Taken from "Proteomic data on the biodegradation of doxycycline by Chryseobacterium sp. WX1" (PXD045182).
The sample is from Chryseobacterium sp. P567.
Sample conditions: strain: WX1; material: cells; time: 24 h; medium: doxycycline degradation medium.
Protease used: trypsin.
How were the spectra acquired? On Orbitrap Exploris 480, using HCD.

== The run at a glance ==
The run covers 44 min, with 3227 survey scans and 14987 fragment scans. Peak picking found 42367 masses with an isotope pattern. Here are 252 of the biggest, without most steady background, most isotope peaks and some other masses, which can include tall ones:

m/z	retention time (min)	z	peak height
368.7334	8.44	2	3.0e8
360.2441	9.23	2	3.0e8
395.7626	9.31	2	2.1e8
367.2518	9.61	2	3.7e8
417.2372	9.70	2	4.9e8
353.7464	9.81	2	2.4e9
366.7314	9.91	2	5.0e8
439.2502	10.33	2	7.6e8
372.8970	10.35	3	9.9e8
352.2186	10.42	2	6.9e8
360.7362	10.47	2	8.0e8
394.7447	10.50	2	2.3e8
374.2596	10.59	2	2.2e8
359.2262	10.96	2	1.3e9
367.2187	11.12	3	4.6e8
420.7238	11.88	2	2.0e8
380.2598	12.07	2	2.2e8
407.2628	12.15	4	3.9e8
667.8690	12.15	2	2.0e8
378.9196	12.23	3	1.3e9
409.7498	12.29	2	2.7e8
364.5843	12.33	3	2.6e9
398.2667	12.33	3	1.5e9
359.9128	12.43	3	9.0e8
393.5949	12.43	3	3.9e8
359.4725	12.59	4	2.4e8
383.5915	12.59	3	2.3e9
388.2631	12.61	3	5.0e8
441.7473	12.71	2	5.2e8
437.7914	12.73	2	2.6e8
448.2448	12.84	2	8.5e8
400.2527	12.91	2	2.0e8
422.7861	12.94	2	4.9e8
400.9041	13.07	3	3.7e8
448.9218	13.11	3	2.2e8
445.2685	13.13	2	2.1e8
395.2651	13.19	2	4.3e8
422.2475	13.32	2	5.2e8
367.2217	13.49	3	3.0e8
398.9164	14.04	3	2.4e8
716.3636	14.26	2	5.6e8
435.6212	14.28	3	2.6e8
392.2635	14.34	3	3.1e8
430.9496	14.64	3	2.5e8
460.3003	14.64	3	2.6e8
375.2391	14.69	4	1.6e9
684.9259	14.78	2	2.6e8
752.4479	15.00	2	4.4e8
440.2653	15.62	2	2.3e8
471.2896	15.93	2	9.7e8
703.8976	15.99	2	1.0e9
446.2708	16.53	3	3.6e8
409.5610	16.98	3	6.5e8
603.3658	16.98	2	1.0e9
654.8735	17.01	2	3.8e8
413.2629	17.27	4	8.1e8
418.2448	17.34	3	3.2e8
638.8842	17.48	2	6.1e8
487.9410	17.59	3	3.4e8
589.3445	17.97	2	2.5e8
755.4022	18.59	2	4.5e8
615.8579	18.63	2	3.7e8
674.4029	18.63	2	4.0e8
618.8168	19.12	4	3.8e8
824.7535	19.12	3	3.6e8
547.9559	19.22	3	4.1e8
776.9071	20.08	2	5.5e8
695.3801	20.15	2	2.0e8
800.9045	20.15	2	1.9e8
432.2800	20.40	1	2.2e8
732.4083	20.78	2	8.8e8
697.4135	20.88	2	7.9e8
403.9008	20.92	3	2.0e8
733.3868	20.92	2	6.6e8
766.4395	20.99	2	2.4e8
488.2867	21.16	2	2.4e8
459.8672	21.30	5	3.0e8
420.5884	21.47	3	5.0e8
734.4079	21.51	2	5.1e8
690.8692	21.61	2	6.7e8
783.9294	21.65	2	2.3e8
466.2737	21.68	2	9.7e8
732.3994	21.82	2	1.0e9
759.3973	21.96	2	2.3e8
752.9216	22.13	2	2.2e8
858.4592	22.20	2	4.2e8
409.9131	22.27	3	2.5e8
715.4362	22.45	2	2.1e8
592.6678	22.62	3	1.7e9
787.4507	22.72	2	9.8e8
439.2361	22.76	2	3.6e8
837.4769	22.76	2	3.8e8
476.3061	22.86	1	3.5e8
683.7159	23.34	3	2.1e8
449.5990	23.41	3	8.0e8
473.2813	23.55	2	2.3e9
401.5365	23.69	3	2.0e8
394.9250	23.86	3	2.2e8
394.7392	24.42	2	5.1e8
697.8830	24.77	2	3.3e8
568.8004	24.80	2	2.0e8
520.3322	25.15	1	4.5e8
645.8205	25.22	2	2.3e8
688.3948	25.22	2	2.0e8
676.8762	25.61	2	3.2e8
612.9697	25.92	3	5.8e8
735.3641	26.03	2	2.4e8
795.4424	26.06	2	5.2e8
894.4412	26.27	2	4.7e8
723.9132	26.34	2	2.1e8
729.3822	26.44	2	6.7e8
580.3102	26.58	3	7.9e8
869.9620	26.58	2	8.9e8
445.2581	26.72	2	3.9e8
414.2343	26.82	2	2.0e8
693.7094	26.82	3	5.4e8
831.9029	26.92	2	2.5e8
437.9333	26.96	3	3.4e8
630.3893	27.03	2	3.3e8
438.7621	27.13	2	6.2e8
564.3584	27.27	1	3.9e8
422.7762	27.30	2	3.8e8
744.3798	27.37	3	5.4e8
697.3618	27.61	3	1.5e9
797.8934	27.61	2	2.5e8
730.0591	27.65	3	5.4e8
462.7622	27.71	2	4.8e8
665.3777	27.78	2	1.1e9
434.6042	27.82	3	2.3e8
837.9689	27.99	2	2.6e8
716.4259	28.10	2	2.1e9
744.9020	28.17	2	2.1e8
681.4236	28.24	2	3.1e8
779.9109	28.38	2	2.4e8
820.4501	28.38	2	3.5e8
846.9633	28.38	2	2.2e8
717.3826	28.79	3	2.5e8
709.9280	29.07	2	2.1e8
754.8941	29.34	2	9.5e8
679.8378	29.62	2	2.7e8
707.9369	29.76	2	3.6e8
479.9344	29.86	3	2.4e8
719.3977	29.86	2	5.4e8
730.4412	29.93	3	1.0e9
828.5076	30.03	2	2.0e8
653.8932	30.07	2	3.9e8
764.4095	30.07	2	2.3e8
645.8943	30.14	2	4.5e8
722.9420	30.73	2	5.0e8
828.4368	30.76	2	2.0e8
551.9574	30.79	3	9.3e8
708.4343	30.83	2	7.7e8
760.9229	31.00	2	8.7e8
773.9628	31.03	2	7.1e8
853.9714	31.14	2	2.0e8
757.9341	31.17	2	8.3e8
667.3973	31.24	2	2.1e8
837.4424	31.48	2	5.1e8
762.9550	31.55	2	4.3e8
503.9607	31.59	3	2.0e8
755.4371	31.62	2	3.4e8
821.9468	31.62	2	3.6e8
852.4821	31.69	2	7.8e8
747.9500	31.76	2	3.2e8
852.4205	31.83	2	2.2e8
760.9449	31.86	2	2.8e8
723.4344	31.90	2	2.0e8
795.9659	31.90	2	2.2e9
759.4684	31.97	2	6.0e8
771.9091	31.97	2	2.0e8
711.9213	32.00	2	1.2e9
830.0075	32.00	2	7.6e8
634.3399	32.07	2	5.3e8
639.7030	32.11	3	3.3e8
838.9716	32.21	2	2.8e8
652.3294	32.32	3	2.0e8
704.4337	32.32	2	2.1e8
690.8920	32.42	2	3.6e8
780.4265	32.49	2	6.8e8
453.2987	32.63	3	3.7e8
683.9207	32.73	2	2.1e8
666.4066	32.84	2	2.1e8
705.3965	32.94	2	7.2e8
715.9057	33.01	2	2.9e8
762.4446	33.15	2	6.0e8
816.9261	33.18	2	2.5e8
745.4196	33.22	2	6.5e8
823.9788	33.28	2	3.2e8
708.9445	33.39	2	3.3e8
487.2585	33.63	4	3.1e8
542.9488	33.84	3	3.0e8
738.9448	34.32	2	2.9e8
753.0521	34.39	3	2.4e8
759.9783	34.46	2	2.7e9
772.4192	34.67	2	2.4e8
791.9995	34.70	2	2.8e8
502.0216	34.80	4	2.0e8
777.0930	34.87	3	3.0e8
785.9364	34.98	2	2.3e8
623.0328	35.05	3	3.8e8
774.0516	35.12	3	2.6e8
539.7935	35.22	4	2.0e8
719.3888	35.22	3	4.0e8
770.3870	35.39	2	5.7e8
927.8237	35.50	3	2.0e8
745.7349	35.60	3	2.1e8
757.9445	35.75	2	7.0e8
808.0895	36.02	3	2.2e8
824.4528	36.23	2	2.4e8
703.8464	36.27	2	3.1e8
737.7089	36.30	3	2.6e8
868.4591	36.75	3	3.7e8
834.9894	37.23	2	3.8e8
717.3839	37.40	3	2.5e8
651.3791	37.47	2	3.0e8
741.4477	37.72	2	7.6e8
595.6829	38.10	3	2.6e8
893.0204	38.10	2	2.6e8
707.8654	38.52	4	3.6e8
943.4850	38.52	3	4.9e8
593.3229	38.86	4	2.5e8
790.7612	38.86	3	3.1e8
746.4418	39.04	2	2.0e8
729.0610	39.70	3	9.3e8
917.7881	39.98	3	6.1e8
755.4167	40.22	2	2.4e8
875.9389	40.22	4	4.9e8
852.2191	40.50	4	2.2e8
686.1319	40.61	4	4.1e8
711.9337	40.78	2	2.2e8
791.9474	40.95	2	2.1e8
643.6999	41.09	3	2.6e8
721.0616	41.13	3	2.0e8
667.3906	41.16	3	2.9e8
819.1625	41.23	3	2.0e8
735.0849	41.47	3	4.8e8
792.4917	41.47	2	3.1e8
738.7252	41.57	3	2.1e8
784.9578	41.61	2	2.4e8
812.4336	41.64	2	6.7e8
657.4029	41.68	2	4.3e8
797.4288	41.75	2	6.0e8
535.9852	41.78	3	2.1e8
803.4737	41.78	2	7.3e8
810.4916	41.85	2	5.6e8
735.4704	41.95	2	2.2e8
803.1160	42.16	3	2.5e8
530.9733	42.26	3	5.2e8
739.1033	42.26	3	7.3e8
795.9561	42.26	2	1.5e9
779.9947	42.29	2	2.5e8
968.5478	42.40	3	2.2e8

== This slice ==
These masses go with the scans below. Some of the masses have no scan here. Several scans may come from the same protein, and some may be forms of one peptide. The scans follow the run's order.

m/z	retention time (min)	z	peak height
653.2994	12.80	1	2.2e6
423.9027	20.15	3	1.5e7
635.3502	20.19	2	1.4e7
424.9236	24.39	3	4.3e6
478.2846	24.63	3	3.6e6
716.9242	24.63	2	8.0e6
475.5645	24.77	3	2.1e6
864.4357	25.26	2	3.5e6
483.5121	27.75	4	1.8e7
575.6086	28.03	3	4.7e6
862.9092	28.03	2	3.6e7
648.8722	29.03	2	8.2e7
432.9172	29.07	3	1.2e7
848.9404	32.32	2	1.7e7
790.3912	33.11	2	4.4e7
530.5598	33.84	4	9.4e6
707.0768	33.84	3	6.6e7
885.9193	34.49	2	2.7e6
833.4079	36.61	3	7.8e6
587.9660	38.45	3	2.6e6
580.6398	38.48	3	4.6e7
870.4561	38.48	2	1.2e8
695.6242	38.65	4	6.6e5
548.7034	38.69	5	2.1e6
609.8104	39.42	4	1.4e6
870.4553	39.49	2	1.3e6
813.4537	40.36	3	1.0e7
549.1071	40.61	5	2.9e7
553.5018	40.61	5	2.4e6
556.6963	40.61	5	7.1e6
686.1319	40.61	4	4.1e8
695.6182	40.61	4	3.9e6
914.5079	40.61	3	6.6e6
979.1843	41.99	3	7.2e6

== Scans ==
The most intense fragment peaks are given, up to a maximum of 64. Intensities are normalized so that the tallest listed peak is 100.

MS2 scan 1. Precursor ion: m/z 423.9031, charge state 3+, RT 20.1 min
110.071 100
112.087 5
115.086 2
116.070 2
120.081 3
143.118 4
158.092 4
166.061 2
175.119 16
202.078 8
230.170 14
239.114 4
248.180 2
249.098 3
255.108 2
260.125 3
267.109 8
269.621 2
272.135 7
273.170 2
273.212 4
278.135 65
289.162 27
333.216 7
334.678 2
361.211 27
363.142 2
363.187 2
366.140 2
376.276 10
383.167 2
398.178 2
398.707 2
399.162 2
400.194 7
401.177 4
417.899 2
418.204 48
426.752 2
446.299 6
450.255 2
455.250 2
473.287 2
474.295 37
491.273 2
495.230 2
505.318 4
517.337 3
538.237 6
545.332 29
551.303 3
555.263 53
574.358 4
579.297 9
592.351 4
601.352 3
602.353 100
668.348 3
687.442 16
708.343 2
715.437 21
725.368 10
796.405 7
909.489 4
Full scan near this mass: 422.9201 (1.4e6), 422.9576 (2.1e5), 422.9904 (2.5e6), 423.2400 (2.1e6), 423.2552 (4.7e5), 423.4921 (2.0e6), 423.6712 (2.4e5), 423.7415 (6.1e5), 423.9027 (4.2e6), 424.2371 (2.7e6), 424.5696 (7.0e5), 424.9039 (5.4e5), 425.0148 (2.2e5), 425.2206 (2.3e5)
First choice: (+229.16)-MLAGIHENR
Match confidence: 99%
Could also be: -
Identified fragments: 175.12 = y1, 289.16 = y2, 418.20 = y3, 555.26 = y4, 278.14 = y4²⁺, 668.35 = y5, 334.68 = y5²⁺, 725.37 = y6, 363.19 = y6²⁺, 796.41 = y7, 398.71 = y7²⁺, 909.49 = y8, 455.25 = y8²⁺, 361.21 = b1, 474.30 = b2, 545.33 = b3, 602.35 = b4, 715.44 = b5, 426.75 = b6²⁺, 491.27 = b7²⁺, 158.09 = y1-NH3, 272.14 = y2-NH3, 400.19 = y3-H2O, 401.18 = y3-NH3, 538.24 = y4-NH3, 269.62 = y4-NH3²⁺, 708.34 = y6-NH3, 333.22 = a1, 446.30 = a2, 517.34 = a3, 574.36 = a4, 687.44 = a5, 417.90 = precursor-H2O³⁺, 239.11 = int(HE-CO), 249.10 = int(HE-H2O), 267.11 = int(HE), 110.07 = imm H, 112.09 = imm R-NH3, 230.17 = cleaved tag

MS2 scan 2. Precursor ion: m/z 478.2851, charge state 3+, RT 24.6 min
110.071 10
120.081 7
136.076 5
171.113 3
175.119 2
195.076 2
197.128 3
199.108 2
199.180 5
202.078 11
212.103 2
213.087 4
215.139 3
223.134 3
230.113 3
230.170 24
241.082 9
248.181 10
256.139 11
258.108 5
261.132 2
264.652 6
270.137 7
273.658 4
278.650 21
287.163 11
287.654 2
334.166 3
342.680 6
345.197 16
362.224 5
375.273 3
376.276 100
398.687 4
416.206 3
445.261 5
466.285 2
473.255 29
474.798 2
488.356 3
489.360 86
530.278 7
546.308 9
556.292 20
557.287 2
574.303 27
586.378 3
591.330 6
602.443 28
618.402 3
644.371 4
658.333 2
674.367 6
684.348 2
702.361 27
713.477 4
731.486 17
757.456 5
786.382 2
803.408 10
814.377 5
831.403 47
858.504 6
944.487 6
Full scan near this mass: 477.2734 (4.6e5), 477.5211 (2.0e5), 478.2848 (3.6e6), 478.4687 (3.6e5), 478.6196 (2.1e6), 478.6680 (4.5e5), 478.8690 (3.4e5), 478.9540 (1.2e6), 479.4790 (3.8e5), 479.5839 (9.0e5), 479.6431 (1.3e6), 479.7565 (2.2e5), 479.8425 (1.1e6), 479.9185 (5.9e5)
First choice: (+229.16)-DQTQELIK(+229.16)
Match confidence: 99%
Could also be: -
Identified fragments: 376.28 = y1, 489.36 = y2, 602.44 = y3, 731.49 = y4, 345.20 = b1, 473.26 = b2, 574.30 = b3, 702.36 = b4, 831.40 = b5, 944.49 = b6, 713.48 = y4-H2O, 556.29 = b3-H2O, 684.35 = b4-H2O, 814.38 = b5-NH3, 445.26 = a2, 546.31 = a3, 674.37 = a4, 803.41 = a5, 212.10 = int(QT-H2O), 230.11 = int(QT), 258.11 = int(QE), 230.17 = cleaved tag

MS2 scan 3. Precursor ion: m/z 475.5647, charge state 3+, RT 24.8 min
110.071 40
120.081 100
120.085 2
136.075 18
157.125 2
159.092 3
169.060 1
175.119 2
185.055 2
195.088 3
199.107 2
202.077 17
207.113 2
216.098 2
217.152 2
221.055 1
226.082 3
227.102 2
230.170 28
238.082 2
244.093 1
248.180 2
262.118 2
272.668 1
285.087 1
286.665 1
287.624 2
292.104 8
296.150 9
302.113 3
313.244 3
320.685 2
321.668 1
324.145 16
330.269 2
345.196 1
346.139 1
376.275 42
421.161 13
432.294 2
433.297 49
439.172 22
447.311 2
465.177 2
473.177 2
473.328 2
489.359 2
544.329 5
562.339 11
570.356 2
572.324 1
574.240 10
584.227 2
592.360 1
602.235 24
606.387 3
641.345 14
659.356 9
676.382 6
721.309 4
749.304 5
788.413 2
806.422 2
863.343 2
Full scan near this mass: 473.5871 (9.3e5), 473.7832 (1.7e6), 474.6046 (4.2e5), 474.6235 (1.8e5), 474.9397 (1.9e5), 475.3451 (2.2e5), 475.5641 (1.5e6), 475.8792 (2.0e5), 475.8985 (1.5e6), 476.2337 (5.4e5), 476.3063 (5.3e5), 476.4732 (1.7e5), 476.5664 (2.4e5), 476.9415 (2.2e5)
First choice: HWDYFNEGK(+229.16)
Match confidence: 99%
Could also be: -
Identified fragments: 376.28 = y1, 433.30 = y2, 217.15 = y2²⁺, 562.34 = y3, 676.38 = y4, 324.15 = b2, 439.17 = b3, 602.24 = b4, 749.30 = b5, 863.34 = b6, 544.33 = y3-H2O, 272.67 = y3-H2O²⁺, 659.36 = y4-NH3, 806.42 = y5-NH3, 421.16 = b3-H2O, 584.23 = b4-H2O, 296.15 = a2, 574.24 = a4, 721.31 = a5, 216.10 = int(NE-CO), 226.08 = int(NE-H2O), 244.09 = int(NE), 262.12 = int(FN), 302.11 = int(WD), 465.18 = int(WDY), 110.07 = imm H, 120.08 = imm F, 136.08 = imm Y, 159.09 = imm W, 230.17 = cleaved tag

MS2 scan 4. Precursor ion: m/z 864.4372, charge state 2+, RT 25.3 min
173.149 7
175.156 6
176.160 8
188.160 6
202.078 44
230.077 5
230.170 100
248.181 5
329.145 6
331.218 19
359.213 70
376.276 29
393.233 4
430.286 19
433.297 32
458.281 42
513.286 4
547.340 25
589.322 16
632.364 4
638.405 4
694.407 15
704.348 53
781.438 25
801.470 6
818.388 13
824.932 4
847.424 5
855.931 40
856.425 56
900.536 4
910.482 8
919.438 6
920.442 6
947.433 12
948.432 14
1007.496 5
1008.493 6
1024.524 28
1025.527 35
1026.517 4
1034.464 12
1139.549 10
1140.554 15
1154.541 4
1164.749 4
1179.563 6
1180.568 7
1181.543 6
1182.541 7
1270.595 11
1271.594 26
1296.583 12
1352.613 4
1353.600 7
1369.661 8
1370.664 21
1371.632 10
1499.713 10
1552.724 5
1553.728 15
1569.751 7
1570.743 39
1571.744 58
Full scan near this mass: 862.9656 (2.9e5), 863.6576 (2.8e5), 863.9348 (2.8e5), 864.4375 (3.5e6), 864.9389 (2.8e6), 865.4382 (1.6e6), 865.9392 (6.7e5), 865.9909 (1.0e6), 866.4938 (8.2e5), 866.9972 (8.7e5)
First choice: (+229.16)-EVMDNESFNGK(+229.16)
Match confidence: 99%
Could also be: -
Identified fragments: 376.28 = y1, 433.30 = y2, 547.34 = y3, 694.41 = y4, 781.44 = y5, 910.48 = y6, 1024.52 = y7, 1139.55 = y8, 1270.60 = y9, 1369.66 = y10, 359.21 = b1, 458.28 = b2, 589.32 = b3, 704.35 = b4, 818.39 = b5, 947.43 = b6, 1034.46 = b7, 1181.54 = b8, 1007.50 = y7-NH3, 331.22 = a1, 430.29 = a2, 919.44 = a6, 855.93 = precursor-NH3²⁺, 230.08 = int(DN), 230.17 = cleaved tag, 856.43 = precursor-NH3²⁺ isotope, 920.44 = a6 isotope, 948.43 = b6 isotope, 1008.49 = y7-NH3 isotope, 1025.53 = y7 isotope, 1182.54 = b8 isotope

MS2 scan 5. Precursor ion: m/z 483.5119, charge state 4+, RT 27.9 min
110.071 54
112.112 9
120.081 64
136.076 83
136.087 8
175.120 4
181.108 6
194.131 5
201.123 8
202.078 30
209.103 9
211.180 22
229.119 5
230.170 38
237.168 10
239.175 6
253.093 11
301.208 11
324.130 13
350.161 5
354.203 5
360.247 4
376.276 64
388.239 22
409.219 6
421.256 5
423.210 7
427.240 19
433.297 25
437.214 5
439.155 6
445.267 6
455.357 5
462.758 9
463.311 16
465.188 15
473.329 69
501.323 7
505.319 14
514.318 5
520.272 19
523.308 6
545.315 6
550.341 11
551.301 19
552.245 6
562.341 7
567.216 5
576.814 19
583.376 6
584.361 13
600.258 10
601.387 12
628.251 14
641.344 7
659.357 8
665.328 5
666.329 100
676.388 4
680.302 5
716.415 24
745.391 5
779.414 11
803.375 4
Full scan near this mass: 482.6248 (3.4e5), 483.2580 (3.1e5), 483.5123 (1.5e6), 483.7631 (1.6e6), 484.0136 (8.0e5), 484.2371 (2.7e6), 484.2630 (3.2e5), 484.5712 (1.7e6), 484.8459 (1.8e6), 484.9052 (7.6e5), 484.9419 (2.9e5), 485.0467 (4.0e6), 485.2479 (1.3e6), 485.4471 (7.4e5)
First choice: (+229.16)-ASYDILDAHDQPK(+229.16)
Match confidence: 99%
Could also be: -
Identified fragments: 376.28 = y1, 473.33 = y2, 237.17 = y2²⁺, 601.39 = y3, 716.42 = y4, 427.24 = y5²⁺, 462.76 = y6²⁺, 520.27 = y7²⁺, 576.81 = y8²⁺, 301.21 = b1, 388.24 = b2, 551.30 = b3, 666.33 = b4, 779.41 = b5, 583.38 = y3-H2O, 584.36 = y3-NH3, 360.25 = a2, 523.31 = a3, 181.11 = int(AH-CO), 201.12 = int(DI-CO), 209.10 = int(AH), 229.12 = int(DI), 253.09 = int(HD), 324.13 = int(DAH), 437.21 = int(LDAH), 439.16 = int(DAHD), 110.07 = imm H, 136.08 = imm Y, 230.17 = cleaved tag

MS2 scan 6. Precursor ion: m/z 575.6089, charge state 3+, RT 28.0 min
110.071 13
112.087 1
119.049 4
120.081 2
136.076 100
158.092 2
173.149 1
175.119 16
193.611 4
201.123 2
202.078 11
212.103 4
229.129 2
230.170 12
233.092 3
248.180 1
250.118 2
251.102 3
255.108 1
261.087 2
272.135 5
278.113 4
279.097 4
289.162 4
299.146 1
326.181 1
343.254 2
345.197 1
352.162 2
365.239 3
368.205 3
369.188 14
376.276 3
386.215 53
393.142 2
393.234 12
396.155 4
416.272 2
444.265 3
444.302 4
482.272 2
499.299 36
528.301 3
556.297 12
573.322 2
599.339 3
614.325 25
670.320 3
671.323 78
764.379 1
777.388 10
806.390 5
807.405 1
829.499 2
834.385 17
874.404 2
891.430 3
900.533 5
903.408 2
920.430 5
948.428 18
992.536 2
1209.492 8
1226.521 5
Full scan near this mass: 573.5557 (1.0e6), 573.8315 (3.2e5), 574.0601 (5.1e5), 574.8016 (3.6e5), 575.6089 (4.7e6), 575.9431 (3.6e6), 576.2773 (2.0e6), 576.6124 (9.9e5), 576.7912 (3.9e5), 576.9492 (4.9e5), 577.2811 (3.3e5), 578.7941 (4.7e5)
First choice: (+229.16)-YYDYNYDIPNR
Match confidence: 99%
Could also be: -
Identified fragments: 175.12 = y1, 289.16 = y2, 386.22 = y3, 193.61 = y3²⁺, 499.30 = y4, 614.33 = y5, 777.39 = y6, 891.43 = y7, 393.23 = b1, 556.30 = b2, 671.32 = b3, 834.39 = b4, 948.43 = b5, 1226.52 = b7, 158.09 = y1-NH3, 272.14 = y2-NH3, 368.21 = y3-H2O, 369.19 = y3-NH3, 482.27 = y4-NH3, 874.40 = y7-NH3, 1209.49 = b7-NH3, 365.24 = a1, 528.30 = a2, 806.39 = a4, 920.43 = a5, 212.10 = int(PN), 250.12 = int(YN-CO), 251.10 = int(YD-CO), 278.11 = int(YN), 279.10 = int(YD), 393.14 = int(DYN), 112.09 = imm R-NH3, 136.08 = imm Y, 230.17 = cleaved tag

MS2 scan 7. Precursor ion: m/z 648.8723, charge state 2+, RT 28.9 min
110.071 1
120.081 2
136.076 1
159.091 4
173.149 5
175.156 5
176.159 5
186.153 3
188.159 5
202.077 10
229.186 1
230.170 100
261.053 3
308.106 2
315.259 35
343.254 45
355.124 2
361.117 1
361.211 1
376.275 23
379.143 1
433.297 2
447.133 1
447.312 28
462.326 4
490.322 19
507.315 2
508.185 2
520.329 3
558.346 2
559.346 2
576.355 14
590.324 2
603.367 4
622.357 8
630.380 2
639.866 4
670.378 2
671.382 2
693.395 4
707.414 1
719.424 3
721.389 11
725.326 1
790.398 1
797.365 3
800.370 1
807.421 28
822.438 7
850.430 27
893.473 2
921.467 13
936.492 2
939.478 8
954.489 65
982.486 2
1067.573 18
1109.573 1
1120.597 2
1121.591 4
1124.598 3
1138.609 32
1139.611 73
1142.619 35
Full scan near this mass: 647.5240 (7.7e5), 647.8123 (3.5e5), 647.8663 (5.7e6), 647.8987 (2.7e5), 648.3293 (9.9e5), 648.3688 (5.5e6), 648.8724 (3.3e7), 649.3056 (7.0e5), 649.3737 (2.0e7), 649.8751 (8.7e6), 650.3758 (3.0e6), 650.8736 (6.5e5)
First choice: (+229.16)-IFC(+57.02)AEAK(+229.16)
Match confidence: 95%
Could also be: -
Identified fragments: 376.28 = y1, 447.31 = y2, 576.36 = y3, 807.42 = y5, 954.49 = y6, 343.25 = b1, 490.32 = b2, 721.39 = b4, 850.43 = b5, 921.47 = b6, 558.35 = y3-H2O, 790.40 = y5-NH3, 315.26 = a1, 462.33 = a2, 622.36 = a3, 693.40 = a4, 822.44 = a5, 893.47 = a6, 639.87 = precursor-H2O²⁺, 308.11 = int(FC(+57.02)), 361.12 = int(C(+57.02)AE), 379.14 = int(FC(+57.02)A), 508.19 = int(FC(+57.02)AE), 120.08 = imm F, 230.17 = cleaved tag

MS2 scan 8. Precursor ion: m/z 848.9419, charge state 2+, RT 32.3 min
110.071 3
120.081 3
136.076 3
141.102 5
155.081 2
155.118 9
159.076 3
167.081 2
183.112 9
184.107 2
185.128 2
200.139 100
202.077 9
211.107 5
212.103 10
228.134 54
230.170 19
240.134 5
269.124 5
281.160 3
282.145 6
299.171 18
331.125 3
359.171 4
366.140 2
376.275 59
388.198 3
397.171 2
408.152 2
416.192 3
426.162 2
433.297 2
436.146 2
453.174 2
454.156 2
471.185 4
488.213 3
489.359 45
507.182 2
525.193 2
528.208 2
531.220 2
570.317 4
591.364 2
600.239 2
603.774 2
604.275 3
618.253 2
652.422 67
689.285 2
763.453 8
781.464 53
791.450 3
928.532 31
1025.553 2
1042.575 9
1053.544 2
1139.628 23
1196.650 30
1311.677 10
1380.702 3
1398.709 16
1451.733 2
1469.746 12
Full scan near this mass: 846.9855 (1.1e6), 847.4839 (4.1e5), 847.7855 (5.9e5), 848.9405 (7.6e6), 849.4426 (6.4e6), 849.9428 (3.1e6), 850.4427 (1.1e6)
First choice: NIASDGPNFEYLK(+229.16)
Match confidence: 99%
Could also be: -
Identified fragments: 376.28 = y1, 489.36 = y2, 652.42 = y3, 781.46 = y4, 928.53 = y5, 1042.58 = y6, 1139.63 = y7, 570.32 = y7²⁺, 1196.65 = y8, 1311.68 = y9, 1398.71 = y10, 1469.75 = y11, 228.13 = b2, 299.17 = b3, 763.45 = y4-H2O, 1025.55 = y6-NH3, 1380.70 = y10-H2O, 1451.73 = y11-H2O, 211.11 = b2-NH3, 281.16 = b3-H2O, 282.15 = b3-NH3, 200.14 = a2, 155.08 = int(GP), 159.08 = int(AS), 184.11 = int(PN-CO), 185.13 = int(IA), 212.10 = int(PN), 269.12 = int(GPN), 331.13 = int(ASDG), 359.17 = int(PNF), 416.19 = int(GPNF), 488.21 = int(PNFE), 120.08 = imm F, 136.08 = imm Y, 230.17 = cleaved tag

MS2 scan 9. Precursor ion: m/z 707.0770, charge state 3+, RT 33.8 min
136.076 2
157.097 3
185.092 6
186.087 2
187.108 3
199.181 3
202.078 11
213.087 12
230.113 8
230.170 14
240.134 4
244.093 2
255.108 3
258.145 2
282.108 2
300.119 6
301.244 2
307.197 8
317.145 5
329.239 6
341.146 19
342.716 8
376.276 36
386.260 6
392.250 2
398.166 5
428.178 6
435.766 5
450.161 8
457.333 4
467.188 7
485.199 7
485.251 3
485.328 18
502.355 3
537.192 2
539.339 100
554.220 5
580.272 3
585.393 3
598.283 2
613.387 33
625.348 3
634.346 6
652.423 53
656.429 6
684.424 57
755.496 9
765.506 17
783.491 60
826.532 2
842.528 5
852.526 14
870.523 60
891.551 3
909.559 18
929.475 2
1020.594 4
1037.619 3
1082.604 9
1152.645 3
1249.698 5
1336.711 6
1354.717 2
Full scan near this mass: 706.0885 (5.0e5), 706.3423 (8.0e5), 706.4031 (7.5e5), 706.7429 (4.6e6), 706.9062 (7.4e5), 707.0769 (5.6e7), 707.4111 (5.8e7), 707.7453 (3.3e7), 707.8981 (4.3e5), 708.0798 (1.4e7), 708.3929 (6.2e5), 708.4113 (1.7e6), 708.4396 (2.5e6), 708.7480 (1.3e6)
First choice: (+229.16)-VGVQAVSPDQGSLIYK(+229.16)
Match confidence: 99%
Could also be: -
Identified fragments: 376.28 = y1, 539.34 = y2, 652.42 = y3, 765.51 = y4, 909.56 = y6, 1037.62 = y7, 1152.65 = y8, 1249.70 = y9, 625.35 = y9²⁺, 329.24 = b1, 386.26 = b2, 485.33 = b3, 613.39 = b4, 684.42 = b5, 783.49 = b6, 870.52 = b7, 1082.60 = b9, 1354.72 = b12, 891.55 = y6-H2O, 1020.59 = y7-NH3, 301.24 = a1, 457.33 = a3, 585.39 = a4, 656.43 = a5, 755.50 = a6, 842.53 = a7, 157.10 = int(GV), 185.09 = int(SP), 186.09 = int(QG), 187.11 = int(VS), 213.09 = int(PD), 240.13 = int(AVS-H2O), 244.09 = int(DQ), 258.15 = int(AVS), 282.11 = int(SPD-H2O), 300.12 = int(SPD), 341.15 = int(PDQ), 398.17 = int(PDQG), 428.18 = int(SPDQ), 485.20 = int(PDQGS), 598.28 = int(PDQGSL), 136.08 = imm Y, 230.17 = cleaved tag

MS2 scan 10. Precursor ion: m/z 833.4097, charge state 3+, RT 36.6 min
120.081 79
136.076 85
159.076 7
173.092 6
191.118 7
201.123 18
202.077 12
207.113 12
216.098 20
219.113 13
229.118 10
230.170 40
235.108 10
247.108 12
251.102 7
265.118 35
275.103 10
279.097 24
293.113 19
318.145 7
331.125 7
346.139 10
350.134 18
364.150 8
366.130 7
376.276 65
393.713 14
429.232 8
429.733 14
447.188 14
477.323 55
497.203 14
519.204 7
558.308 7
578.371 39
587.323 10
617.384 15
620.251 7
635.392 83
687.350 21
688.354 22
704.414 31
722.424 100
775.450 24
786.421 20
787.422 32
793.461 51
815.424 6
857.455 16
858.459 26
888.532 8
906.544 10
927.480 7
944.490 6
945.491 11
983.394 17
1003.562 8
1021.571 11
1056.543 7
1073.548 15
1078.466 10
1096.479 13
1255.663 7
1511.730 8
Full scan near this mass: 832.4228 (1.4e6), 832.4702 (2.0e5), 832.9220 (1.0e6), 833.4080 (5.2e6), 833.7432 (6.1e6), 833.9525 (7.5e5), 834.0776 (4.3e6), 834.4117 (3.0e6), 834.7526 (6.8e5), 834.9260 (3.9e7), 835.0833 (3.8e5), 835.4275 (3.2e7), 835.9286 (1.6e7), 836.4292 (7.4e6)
First choice: EYATSTNTDIFAYDLASGTTK(+229.16)
Match confidence: 99%
Could also be: -
Identified fragments: 376.28 = y1, 477.32 = y2, 578.37 = y3, 635.39 = y4, 722.42 = y5, 793.46 = y6, 906.54 = y7, 1021.57 = y8, 1255.66 = y10, 293.11 = b2, 364.15 = b3, 983.39 = b9, 1096.48 = b10, 617.38 = y4-H2O, 704.41 = y5-H2O, 775.45 = y6-H2O, 888.53 = y7-H2O, 1003.56 = y8-H2O, 857.46 = y14-H2O²⁺, 275.10 = b2-H2O, 346.14 = b3-H2O, 447.19 = b4-H2O, 1078.47 = b10-H2O, 265.12 = a2, 159.08 = int(AS), 173.09 = int(AT), 191.12 = int(FA-CO), 201.12 = int(DI-CO), 207.11 = int(YA-CO), 216.10 = int(TN), 219.11 = int(FA), 229.12 = int(DI), 235.11 = int(YA), 251.10 = int(YD-CO), 279.10 = int(YD), 331.13 = int(NTD), 350.13 = int(AYD), 497.20 = int(FAYD), 120.08 = imm F, 136.08 = imm Y, 230.17 = cleaved tag

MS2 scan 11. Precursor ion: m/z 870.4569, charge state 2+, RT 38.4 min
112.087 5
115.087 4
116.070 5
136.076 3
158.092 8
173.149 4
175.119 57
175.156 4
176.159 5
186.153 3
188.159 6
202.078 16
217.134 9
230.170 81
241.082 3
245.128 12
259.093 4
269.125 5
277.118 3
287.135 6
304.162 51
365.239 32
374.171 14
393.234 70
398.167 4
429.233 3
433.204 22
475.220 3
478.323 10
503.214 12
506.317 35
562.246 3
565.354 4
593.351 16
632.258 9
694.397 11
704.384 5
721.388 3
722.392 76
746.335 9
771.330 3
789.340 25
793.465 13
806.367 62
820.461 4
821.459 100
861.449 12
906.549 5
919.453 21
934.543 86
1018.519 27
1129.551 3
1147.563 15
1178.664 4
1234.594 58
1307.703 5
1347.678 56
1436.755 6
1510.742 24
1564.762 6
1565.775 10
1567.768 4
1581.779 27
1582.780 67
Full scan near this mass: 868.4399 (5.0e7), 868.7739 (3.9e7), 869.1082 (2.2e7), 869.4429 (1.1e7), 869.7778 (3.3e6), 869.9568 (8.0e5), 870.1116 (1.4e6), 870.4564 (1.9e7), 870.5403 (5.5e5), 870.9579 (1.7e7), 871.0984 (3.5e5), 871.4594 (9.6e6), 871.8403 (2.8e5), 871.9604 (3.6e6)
First choice: (+229.16)-YLSEVIPFEEER
Match confidence: 99%
Could also be: -
Identified fragments: 175.12 = y1, 304.16 = y2, 433.20 = y3, 562.25 = y4, 806.37 = y6, 919.45 = y7, 1018.52 = y8, 1147.56 = y9, 1234.59 = y10, 1347.68 = y11, 393.23 = b1, 506.32 = b2, 593.35 = b3, 722.39 = b4, 821.46 = b5, 934.54 = b6, 1178.66 = b8, 1307.70 = b9, 1436.76 = b10, 158.09 = y1-NH3, 287.14 = y2-NH3, 789.34 = y6-NH3, 1129.55 = y9-H2O, 704.38 = b4-H2O, 365.24 = a1, 478.32 = a2, 565.35 = a3, 694.40 = a4, 793.47 = a5, 906.55 = a6, 861.45 = precursor-H2O²⁺, 217.13 = int(PF-CO), 241.08 = int(EE-H2O), 245.13 = int(PF), 259.09 = int(EE), 277.12 = int(FE), 374.17 = int(PFE), 429.23 = int(LSEV), 503.21 = int(PFEE), 632.26 = int(PFEEE), 112.09 = imm R-NH3, 136.08 = imm Y, 230.17 = cleaved tag

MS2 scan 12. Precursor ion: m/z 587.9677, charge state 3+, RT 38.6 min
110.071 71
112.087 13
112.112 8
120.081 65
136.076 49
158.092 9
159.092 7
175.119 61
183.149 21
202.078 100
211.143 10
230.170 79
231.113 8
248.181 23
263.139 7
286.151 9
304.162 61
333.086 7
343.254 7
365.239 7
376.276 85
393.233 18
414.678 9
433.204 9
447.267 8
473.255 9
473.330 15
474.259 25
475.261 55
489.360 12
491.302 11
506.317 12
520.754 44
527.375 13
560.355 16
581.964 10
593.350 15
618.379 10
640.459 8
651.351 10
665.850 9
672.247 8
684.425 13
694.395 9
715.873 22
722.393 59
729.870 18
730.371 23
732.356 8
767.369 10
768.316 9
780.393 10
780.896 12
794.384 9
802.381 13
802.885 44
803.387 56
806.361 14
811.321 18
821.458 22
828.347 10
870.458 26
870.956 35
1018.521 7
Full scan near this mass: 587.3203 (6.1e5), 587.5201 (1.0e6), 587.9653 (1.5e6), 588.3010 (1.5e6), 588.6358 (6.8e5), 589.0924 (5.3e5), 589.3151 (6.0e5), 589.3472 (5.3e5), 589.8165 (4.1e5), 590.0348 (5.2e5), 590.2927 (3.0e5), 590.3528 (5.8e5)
Against scan 11, the neutral mass is about 21.98 Da heavier. Shared peaks include scan 11's b1, b2, b3, b4, b5, y1, y2 and y3. Shifted by that mass: that scan's y6 to 828.35.
First choice: (+229.16)-YLSEVIPFEEER with a sodium ion in place of a proton (+21.982 Da) (unlocalised)
Match confidence: 90%
Could also be: -
Identified fragments: 175.12 = y1, 304.16 = y2, 433.20 = y3, 828.35 = y6, 414.68 = y6²⁺, 520.75 = y8²⁺, 393.23 = b1, 506.32 = b2, 593.35 = b3, 722.39 = b4, 821.46 = b5, 158.09 = y1-NH3, 286.15 = y2-H2O, 811.32 = y6-NH3, 365.24 = a1, 694.40 = a4, 581.96 = precursor-H2O³⁺, 112.09 = imm R-NH3, 120.08 = imm F, 136.08 = imm Y, 230.17 = cleaved tag

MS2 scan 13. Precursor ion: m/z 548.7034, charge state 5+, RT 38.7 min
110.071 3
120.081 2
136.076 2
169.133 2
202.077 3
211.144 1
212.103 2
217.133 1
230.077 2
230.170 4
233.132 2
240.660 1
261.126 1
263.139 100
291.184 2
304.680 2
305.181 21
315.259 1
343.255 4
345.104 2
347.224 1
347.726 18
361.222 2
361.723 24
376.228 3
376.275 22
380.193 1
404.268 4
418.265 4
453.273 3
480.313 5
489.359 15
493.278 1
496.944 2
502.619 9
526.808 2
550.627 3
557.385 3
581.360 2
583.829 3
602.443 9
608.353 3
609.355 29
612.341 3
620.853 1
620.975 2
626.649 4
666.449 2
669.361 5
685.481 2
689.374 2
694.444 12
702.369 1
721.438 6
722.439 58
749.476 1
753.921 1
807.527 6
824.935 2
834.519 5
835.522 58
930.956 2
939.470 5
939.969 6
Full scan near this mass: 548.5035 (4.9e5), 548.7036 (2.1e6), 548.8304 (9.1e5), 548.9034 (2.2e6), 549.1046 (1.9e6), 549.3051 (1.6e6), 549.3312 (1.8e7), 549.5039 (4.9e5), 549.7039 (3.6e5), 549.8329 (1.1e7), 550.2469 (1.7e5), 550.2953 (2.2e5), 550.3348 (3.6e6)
First choice: (+229.16)-IITHPNFNGNT(-18.01)LDNDIM(+15.99)LIK(+229.16)
Match confidence: 60%
Could also be: (+229.16)-IITHPNFNGNTLD(-18.01)NDIM(+15.99)LIK(+229.16) 20%; none of these 20%
These differ only in where the modification sits.
Identified fragments, assuming the first: 376.28 = y1, 489.36 = y2, 602.44 = y3, 749.48 = y4, 343.26 = b1, 557.39 = b3, 694.44 = b4, 347.73 = b4²⁺, 453.27 = b6²⁺, 526.81 = b7²⁺, 583.83 = b8²⁺, 612.34 = b9²⁺, 669.36 = b10²⁺, 824.94 = b13²⁺, 939.47 = b15²⁺, 685.48 = y4-CH4SO, 702.37 = b11-NH3²⁺, 930.96 = b15-NH3²⁺, 315.26 = a1, 666.45 = a4, 345.10 = int(DND), 110.07 = imm H, 120.08 = imm F, 230.17 = cleaved tag, 939.97 = b15²⁺ isotope

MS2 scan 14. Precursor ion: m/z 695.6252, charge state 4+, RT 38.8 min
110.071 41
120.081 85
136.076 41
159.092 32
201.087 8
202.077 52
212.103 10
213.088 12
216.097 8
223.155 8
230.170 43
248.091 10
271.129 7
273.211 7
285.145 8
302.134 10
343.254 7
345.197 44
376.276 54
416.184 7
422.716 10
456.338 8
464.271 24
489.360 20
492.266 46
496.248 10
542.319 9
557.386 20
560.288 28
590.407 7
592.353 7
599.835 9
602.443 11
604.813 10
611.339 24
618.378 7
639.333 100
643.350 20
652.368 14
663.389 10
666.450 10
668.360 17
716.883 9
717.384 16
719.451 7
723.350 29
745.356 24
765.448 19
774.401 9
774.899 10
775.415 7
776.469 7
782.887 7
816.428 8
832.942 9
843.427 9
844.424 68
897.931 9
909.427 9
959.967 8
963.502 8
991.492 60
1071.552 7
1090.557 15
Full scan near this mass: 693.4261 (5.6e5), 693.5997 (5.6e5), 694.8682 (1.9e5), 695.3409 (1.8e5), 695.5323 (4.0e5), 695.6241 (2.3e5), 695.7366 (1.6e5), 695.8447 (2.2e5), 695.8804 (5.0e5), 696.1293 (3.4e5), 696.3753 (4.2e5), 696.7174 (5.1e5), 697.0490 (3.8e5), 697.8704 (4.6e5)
First choice: (+229.16)-IITHPNFNGNTLDNDIM(+15.99)LIK(+229.16), carrying a sodium ion in place of a proton (+21.982 Da) at an undetermined site
Match confidence: 40%
Could also be: none of these 60%
Identified fragments: 376.28 = y1, 489.36 = y2, 602.44 = y3, 343.25 = b1, 456.34 = b2, 557.39 = b3, 110.07 = imm H, 120.08 = imm F, 230.17 = cleaved tag

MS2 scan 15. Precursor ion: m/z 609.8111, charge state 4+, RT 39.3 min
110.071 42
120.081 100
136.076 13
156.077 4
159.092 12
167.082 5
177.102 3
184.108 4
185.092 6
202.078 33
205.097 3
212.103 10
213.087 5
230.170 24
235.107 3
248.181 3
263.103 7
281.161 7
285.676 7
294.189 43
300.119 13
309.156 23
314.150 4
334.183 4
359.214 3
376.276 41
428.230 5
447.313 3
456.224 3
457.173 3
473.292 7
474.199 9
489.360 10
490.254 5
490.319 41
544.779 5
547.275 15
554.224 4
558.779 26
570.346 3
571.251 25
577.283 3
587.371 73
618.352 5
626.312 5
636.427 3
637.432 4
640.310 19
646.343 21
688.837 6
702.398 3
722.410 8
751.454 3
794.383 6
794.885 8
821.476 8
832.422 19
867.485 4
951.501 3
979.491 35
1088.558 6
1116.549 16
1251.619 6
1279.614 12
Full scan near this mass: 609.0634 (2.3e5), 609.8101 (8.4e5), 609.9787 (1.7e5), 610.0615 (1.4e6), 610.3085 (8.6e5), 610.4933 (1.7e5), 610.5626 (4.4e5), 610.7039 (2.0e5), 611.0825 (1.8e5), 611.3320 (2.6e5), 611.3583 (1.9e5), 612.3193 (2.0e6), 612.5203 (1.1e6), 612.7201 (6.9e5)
First choice: (+229.16)-EMGVWFHYPPNFDPNK(+229.16)
Match confidence: 99%
Could also be: -
Identified fragments: 376.28 = y1, 490.32 = y2, 587.37 = y3, 294.19 = y3²⁺, 702.40 = y4, 359.21 = b1, 490.25 = b2, 547.28 = b3, 646.34 = b4, 832.42 = b5, 979.49 = b6, 1116.55 = b7, 558.78 = b7²⁺, 1279.61 = b8, 640.31 = b8²⁺, 688.84 = b9²⁺, 794.38 = b11²⁺, 473.29 = y2-NH3, 570.35 = y3-NH3, 285.68 = y3-NH3²⁺, 618.35 = a4, 951.50 = a6, 1088.56 = a7, 1251.62 = a8, 184.11 = int(PN-CO), 185.09 = int(DP-CO), 212.10 = int(PN), 213.09 = int(DP), 235.11 = int(FD-CO), 263.10 = int(FD), 309.16 = int(PPN), 456.22 = int(PPNF), 474.20 = int(PNFD), 571.25 = int(PPNFD), 110.07 = imm H, 120.08 = imm F, 136.08 = imm Y, 159.09 = imm W, 230.17 = cleaved tag, 794.89 = b11²⁺ isotope

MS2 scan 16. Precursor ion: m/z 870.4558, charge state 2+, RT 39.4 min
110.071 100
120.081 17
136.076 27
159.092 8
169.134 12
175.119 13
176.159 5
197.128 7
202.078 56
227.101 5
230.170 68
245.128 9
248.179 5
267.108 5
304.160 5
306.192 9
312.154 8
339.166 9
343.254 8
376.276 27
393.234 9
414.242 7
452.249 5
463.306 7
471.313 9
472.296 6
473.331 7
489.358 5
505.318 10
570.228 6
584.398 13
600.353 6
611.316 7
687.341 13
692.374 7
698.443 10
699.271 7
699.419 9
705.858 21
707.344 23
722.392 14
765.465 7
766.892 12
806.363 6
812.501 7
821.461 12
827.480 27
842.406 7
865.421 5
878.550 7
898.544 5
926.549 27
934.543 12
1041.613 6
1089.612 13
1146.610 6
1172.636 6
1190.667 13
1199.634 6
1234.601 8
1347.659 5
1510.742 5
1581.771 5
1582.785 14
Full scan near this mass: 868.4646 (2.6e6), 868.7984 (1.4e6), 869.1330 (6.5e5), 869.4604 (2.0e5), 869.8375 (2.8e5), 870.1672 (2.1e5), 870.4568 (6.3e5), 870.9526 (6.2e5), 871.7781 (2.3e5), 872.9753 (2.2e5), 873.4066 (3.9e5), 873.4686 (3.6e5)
The same precursor as scan 11. Recurring here: that scan's b1, b4, b5, b6, y1, y2, y6 and y10.
First choice: (+229.16)-YLSEVIPFEEER
Match confidence: 99%
Could also be: -
Identified fragments: 175.12 = y1, 304.16 = y2, 806.36 = y6, 1234.60 = y10, 393.23 = b1, 722.39 = b4, 821.46 = b5, 934.54 = b6, 120.08 = imm F, 136.08 = imm Y, 230.17 = cleaved tag

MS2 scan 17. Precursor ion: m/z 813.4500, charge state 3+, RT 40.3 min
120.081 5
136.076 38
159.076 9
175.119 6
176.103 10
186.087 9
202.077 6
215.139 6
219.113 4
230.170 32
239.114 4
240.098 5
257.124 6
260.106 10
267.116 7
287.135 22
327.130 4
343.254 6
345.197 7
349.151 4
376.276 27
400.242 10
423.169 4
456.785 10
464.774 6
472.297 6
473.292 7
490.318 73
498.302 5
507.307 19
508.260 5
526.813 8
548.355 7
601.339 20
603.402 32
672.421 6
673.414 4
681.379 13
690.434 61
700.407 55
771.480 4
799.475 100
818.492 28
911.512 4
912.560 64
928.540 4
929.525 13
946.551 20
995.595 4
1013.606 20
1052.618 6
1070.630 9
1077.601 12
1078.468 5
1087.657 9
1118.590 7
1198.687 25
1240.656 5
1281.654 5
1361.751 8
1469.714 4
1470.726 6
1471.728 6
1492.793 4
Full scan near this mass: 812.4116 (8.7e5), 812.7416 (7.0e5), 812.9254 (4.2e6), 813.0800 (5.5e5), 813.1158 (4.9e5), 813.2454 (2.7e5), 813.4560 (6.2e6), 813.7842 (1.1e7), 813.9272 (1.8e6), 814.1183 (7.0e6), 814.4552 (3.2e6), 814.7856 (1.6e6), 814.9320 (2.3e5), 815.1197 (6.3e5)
First choice: (+229.16)-IEEVVITGQYMQQSINK(+229.16)
Match confidence: 99%
Could also be: -
Identified fragments: 376.28 = y1, 490.32 = y2, 603.40 = y3, 690.43 = y4, 818.49 = y5, 946.55 = y6, 1077.60 = y7, 1240.66 = y8, 343.25 = b1, 472.30 = b2, 601.34 = b3, 700.41 = b4, 799.48 = b5, 912.56 = b6, 1013.61 = b7, 1070.63 = b8, 1198.69 = b9, 1361.75 = b10, 1492.79 = b11, 473.29 = y2-NH3, 672.42 = y4-H2O, 673.41 = y4-NH3, 928.54 = y6-H2O, 929.53 = y6-NH3, 464.77 = y6-H2O²⁺, 995.60 = b7-H2O, 1052.62 = b8-H2O, 771.48 = a5, 159.08 = int(TG), 186.09 = int(GQ), 215.14 = int(IT), 257.12 = int(QQ), 260.11 = int(MQ), 287.14 = int(TGQ), 349.15 = int(GQY), 423.17 = int(QYM), 136.08 = imm Y, 230.17 = cleaved tag

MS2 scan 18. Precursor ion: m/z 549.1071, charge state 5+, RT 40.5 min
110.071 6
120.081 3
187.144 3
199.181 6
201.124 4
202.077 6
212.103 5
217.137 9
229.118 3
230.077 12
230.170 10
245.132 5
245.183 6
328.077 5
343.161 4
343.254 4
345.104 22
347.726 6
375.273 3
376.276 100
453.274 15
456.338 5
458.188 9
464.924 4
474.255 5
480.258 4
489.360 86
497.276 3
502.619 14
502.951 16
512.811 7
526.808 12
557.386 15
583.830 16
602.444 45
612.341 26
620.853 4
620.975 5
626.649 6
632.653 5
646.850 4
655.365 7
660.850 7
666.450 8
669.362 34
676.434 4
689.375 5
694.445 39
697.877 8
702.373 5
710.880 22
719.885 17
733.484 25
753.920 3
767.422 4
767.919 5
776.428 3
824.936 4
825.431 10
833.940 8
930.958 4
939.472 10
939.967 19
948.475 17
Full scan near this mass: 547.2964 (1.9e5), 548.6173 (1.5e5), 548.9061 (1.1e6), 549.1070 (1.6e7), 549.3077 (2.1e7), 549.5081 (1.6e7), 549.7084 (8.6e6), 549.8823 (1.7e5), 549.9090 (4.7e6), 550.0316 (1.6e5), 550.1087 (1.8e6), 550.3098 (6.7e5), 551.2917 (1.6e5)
First choice: (+229.16)-IITHPNFNGNTLDNDIMLIK(+229.16)
Match confidence: 99%
Could also be: -
Identified fragments: 376.28 = y1, 489.36 = y2, 245.18 = y2²⁺, 602.44 = y3, 733.48 = y4, 343.25 = b1, 456.34 = b2, 557.39 = b3, 694.45 = b4, 347.73 = b4²⁺, 453.27 = b6²⁺, 526.81 = b7²⁺, 583.83 = b8²⁺, 612.34 = b9²⁺, 669.36 = b10²⁺, 719.89 = b11²⁺, 776.43 = b12²⁺, 833.94 = b13²⁺, 948.48 = b15²⁺, 676.43 = b4-H2O, 660.85 = b10-NH3²⁺, 710.88 = b11-H2O²⁺, 767.42 = b12-H2O²⁺, 767.92 = b12-NH3²⁺, 824.94 = b13-H2O²⁺, 825.43 = b13-NH3²⁺, 939.47 = b15-H2O²⁺, 939.97 = b15-NH3²⁺, 666.45 = a4, 201.12 = int(LD-CO), 212.10 = int(PN), 217.14 = int(IM-CO), 229.12 = int(LD), 230.08 = int(DN), 245.13 = int(IM), 343.16 = int(LDN), 345.10 = int(DND), 458.19 = int(LDND), 110.07 = imm H, 120.08 = imm F, 230.17 = cleaved tag

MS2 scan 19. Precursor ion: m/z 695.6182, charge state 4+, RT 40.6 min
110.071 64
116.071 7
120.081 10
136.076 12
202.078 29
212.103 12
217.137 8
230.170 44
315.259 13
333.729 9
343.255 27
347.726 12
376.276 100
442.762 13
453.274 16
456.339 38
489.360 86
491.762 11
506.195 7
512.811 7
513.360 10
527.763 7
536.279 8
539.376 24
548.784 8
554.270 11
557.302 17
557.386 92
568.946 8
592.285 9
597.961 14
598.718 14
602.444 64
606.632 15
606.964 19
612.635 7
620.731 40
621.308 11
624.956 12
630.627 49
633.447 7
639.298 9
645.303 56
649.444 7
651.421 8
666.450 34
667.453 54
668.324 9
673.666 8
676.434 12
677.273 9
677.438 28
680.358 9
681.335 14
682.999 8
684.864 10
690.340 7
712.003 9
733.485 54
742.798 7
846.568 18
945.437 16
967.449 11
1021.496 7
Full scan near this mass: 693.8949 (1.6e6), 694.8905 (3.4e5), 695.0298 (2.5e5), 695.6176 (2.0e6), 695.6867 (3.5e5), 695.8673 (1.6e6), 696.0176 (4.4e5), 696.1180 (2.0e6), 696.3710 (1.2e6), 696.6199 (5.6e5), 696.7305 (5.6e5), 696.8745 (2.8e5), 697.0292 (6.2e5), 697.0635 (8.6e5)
Relative to scan 18, the neutral mass is about 37.94 Da heavier. The peaks in common include that scan's b2, b3, b4²⁺, b6²⁺, y1, y2, y3 and y4. Moved by the same mass, divided by the ion's charge: scan 18's b15²⁺ to 967.45.
First choice: (+229.16)-IITHPNFNGNTLDNDIMLIK(+229.16) with a calcium ion in place of two protons (+37.947 Da) (unlocalised)
Match confidence: 90%
Could also be: -
Identified fragments: 376.28 = y1, 489.36 = y2, 602.44 = y3, 733.49 = y4, 846.57 = y5, 343.26 = b1, 456.34 = b2, 557.39 = b3, 347.73 = b4²⁺, 453.27 = b6²⁺, 967.45 = b15²⁺, 539.38 = b3-H2O, 676.43 = b4-H2O, 315.26 = a1, 212.10 = int(PN), 110.07 = imm H, 120.08 = imm F, 230.17 = cleaved tag

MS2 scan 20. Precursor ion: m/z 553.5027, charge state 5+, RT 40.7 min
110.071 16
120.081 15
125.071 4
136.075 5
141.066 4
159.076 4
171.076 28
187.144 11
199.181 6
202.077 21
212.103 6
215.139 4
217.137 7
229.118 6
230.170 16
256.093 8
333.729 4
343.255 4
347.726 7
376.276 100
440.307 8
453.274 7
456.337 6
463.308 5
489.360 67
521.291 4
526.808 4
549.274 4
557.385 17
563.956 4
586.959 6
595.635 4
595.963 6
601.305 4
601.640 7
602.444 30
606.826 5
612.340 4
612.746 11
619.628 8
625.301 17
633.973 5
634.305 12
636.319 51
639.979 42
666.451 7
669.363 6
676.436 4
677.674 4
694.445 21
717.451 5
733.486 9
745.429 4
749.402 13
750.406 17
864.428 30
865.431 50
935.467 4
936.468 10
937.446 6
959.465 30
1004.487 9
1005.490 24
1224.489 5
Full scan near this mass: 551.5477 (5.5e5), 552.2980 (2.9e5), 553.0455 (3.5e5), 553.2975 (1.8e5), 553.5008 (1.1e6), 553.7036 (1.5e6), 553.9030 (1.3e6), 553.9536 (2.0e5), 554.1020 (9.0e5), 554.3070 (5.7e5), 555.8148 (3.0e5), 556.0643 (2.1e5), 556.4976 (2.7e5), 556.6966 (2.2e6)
Relative to scan 18, the neutral mass is about 21.98 Da heavier. The peaks in common include that scan's b6²⁺, b7²⁺, b9²⁺, b10²⁺, y1, y2, y3 and y4. Moved by the same mass, divided by the ion's charge: that scan's b15²⁺ to 959.47.
First choice: (+229.16)-IITHPNFNGNTLDNDIMLIK(+229.16) with a sodium ion in place of a proton (+21.982 Da) (unlocalised)
Match confidence: 90%
Could also be: -
Identified fragments: 376.28 = y1, 489.36 = y2, 602.44 = y3, 733.49 = y4, 606.83 = y8²⁺, 343.26 = b1, 456.34 = b2, 557.39 = b3, 694.45 = b4, 347.73 = b4²⁺, 453.27 = b6²⁺, 526.81 = b7²⁺, 612.34 = b9²⁺, 669.36 = b10²⁺, 959.47 = b15²⁺, 676.44 = b4-H2O, 666.45 = a4, 187.14 = int(IT-CO), 212.10 = int(PN), 215.14 = int(IT), 229.12 = int(DI), 110.07 = imm H, 120.08 = imm F, 230.17 = cleaved tag

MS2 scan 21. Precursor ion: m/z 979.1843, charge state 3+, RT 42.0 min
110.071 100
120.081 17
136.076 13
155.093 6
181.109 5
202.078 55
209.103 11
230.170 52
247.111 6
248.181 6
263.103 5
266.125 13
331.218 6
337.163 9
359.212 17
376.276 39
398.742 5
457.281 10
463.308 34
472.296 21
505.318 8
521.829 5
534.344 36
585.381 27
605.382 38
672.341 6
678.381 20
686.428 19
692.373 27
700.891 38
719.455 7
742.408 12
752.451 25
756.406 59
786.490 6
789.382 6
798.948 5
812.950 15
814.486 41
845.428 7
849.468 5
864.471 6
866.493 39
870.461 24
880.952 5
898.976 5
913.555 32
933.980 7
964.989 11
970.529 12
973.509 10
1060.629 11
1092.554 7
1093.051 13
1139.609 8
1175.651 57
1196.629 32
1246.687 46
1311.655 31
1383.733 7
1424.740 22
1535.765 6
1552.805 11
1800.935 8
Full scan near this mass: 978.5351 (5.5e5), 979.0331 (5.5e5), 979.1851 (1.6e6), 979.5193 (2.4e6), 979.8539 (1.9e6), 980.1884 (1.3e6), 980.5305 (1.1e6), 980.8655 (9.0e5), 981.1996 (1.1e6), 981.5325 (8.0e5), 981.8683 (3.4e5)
First choice: (+229.16)-ELLTQVFDAHQIDGC(+57.02)INFAASK(+229.16)
Match confidence: 99%
Could also be: -
Identified fragments: 376.28 = y1, 463.31 = y2, 534.34 = y3, 605.38 = y4, 752.45 = y5, 866.49 = y6, 1139.61 = y8, 1196.63 = y9, 1311.66 = y10, 1424.74 = y11, 1552.81 = y12, 845.43 = y13²⁺, 880.95 = y14²⁺, 359.21 = b1, 472.30 = b2, 585.38 = b3, 686.43 = b4, 814.49 = b5, 913.56 = b6, 1060.63 = b7, 1175.65 = b8, 1246.69 = b9, 692.37 = b10²⁺, 756.41 = b11²⁺, 812.95 = b12²⁺, 870.46 = b13²⁺, 898.98 = b14²⁺, 1092.55 = b17²⁺, 849.47 = y6-NH3, 1535.77 = y12-NH3, 331.22 = a1, 786.49 = a5, 973.51 = precursor-NH3³⁺, 181.11 = int(AH-CO), 209.10 = int(AH), 263.10 = int(FD), 266.13 = int(HQ), 337.16 = int(AHQ), 110.07 = imm H, 120.08 = imm F, 230.17 = cleaved tag, 1093.05 = b17²⁺ isotope

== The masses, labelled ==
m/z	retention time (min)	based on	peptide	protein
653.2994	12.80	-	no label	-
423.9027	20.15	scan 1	(+229.16)-MLAGIHENR	S9 family peptidase (A0A411DME2)
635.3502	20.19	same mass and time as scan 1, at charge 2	(+229.16)-MLAGIHENR	S9 family peptidase (A0A411DME2)
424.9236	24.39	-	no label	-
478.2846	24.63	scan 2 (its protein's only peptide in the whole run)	(+229.16)-DQTQELIK(+229.16)	TetR/AcrR family transcriptional regulator (A0A411DQC8) (rests on one peptide)
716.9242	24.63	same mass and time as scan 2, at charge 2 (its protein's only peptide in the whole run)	(+229.16)-DQTQELIK(+229.16)	TetR/AcrR family transcriptional regulator (A0A411DQC8) (rests on one peptide)
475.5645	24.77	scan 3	HWDYFNEGK(+229.16)	S9 family peptidase (A0A411DME2)
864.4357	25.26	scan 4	(+229.16)-EVMDNESFNGK(+229.16)	YicC family protein (A0A411DK90)
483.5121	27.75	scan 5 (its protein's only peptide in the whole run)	(+229.16)-ASYDILDAHDQPK(+229.16)	LURP-one-related family protein (A0A411DQ60) (rests on one peptide)
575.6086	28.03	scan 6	(+229.16)-YYDYNYDIPNR	TonB-dependent receptor (A0A411DLW0)
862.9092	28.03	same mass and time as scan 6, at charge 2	(+229.16)-YYDYNYDIPNR	TonB-dependent receptor (A0A411DLW0)
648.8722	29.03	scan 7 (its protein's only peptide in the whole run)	(+229.16)-IFC(+57.02)AEAK(+229.16)	SPOR domain-containing protein (A0A411DRM5) (rests on one peptide)
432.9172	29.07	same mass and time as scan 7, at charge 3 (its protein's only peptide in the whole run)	(+229.16)-IFC(+57.02)AEAK(+229.16)	SPOR domain-containing protein (A0A411DRM5) (rests on one peptide)
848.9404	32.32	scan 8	NIASDGPNFEYLK(+229.16)	YicC family protein (A0A411DK90)
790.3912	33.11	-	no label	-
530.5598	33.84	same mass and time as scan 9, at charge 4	(+229.16)-VGVQAVSPDQGSLIYK(+229.16)	S9 family peptidase (A0A411DME2)
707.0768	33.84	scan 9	(+229.16)-VGVQAVSPDQGSLIYK(+229.16)	S9 family peptidase (A0A411DME2)
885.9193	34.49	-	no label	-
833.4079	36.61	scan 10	EYATSTNTDIFAYDLASGTTK(+229.16)	S9 family peptidase (A0A411DME2)
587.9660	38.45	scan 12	(+229.16)-YLSEVIPFEEER with a sodium ion in place of a proton (+21.982 Da); the site is not settled	YicC family protein (A0A411DK90)
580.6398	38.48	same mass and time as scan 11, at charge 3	(+229.16)-YLSEVIPFEEER	YicC family protein (A0A411DK90)
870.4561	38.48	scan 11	(+229.16)-YLSEVIPFEEER	YicC family protein (A0A411DK90)
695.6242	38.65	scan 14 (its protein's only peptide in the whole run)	(+229.16)-IITHPNFNGNTLDNDIM(+15.99)LIK(+229.16) plus a sodium ion in place of a proton (+21.982 Da), site not determined (only a guess)	Trypsin (P00761) of Sus scrofa, a contaminant, if the peptide is right (rests on one peptide)
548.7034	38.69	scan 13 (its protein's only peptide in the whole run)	(+229.16)-IITHPNFNGNT(-18.01)LDNDIM(+15.99)LIK(+229.16) (site uncertain)	Trypsin (P00761) of Sus scrofa, a contaminant (rests on one peptide)
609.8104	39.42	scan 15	(+229.16)-EMGVWFHYPPNFDPNK(+229.16)	S9 family peptidase (A0A411DME2)
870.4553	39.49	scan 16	(+229.16)-YLSEVIPFEEER	YicC family protein (A0A411DK90)
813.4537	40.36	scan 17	(+229.16)-IEEVVITGQYMQQSINK(+229.16)	TonB-dependent receptor (A0A411DLW0)
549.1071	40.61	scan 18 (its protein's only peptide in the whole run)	(+229.16)-IITHPNFNGNTLDNDIMLIK(+229.16)	Trypsin (P00761) of Sus scrofa, a contaminant (rests on one peptide)
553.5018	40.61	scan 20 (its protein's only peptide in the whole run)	(+229.16)-IITHPNFNGNTLDNDIMLIK(+229.16) plus a sodium ion in place of a proton (+21.982 Da), site not determined	Trypsin (P00761) of Sus scrofa, a contaminant (rests on one peptide)
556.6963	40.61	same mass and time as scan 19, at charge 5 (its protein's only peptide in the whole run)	(+229.16)-IITHPNFNGNTLDNDIMLIK(+229.16) plus a calcium ion in place of two protons (+37.947 Da), site not determined	Trypsin (P00761) of Sus scrofa, a contaminant (rests on one peptide)
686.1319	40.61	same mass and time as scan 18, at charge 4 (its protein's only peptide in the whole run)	(+229.16)-IITHPNFNGNTLDNDIMLIK(+229.16)	Trypsin (P00761) of Sus scrofa, a contaminant (rests on one peptide)
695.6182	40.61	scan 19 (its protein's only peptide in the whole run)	(+229.16)-IITHPNFNGNTLDNDIMLIK(+229.16) + a calcium ion in place of two protons (+37.947 Da) (site open)	Trypsin (P00761) of Sus scrofa, a contaminant (rests on one peptide)
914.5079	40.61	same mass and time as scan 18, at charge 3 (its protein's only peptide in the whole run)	(+229.16)-IITHPNFNGNTLDNDIMLIK(+229.16)	Trypsin (P00761) of Sus scrofa, a contaminant (rests on one peptide)
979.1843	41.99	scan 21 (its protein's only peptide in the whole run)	(+229.16)-ELLTQVFDAHQIDGC(+57.02)INFAASK(+229.16)	galE (rests on one peptide)

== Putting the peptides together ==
- Scans 1, 3, 9, 10 and 15: 5 peptides of S9 family peptidase (EU348_10170, A0A411DME2, Chryseobacterium indologenes). These scans cover residues 33-48, 165-173, 231-251, 421-436 and 535-543 of its 664 residues.
- Scans 4, 8, 11, 12 and 16: 3 peptides of YicC family protein (EU348_06065, A0A411DK90, Chryseobacterium indologenes). These scans cover residues 93-105, 165-176 and 228-238 of its 285 residues.
- Scans 6 and 17: 2 peptides of TonB-dependent receptor (EU348_08880, A0A411DLW0, Chryseobacterium indologenes). These scans cover residues 30-46 and 330-340 of its 701 residues.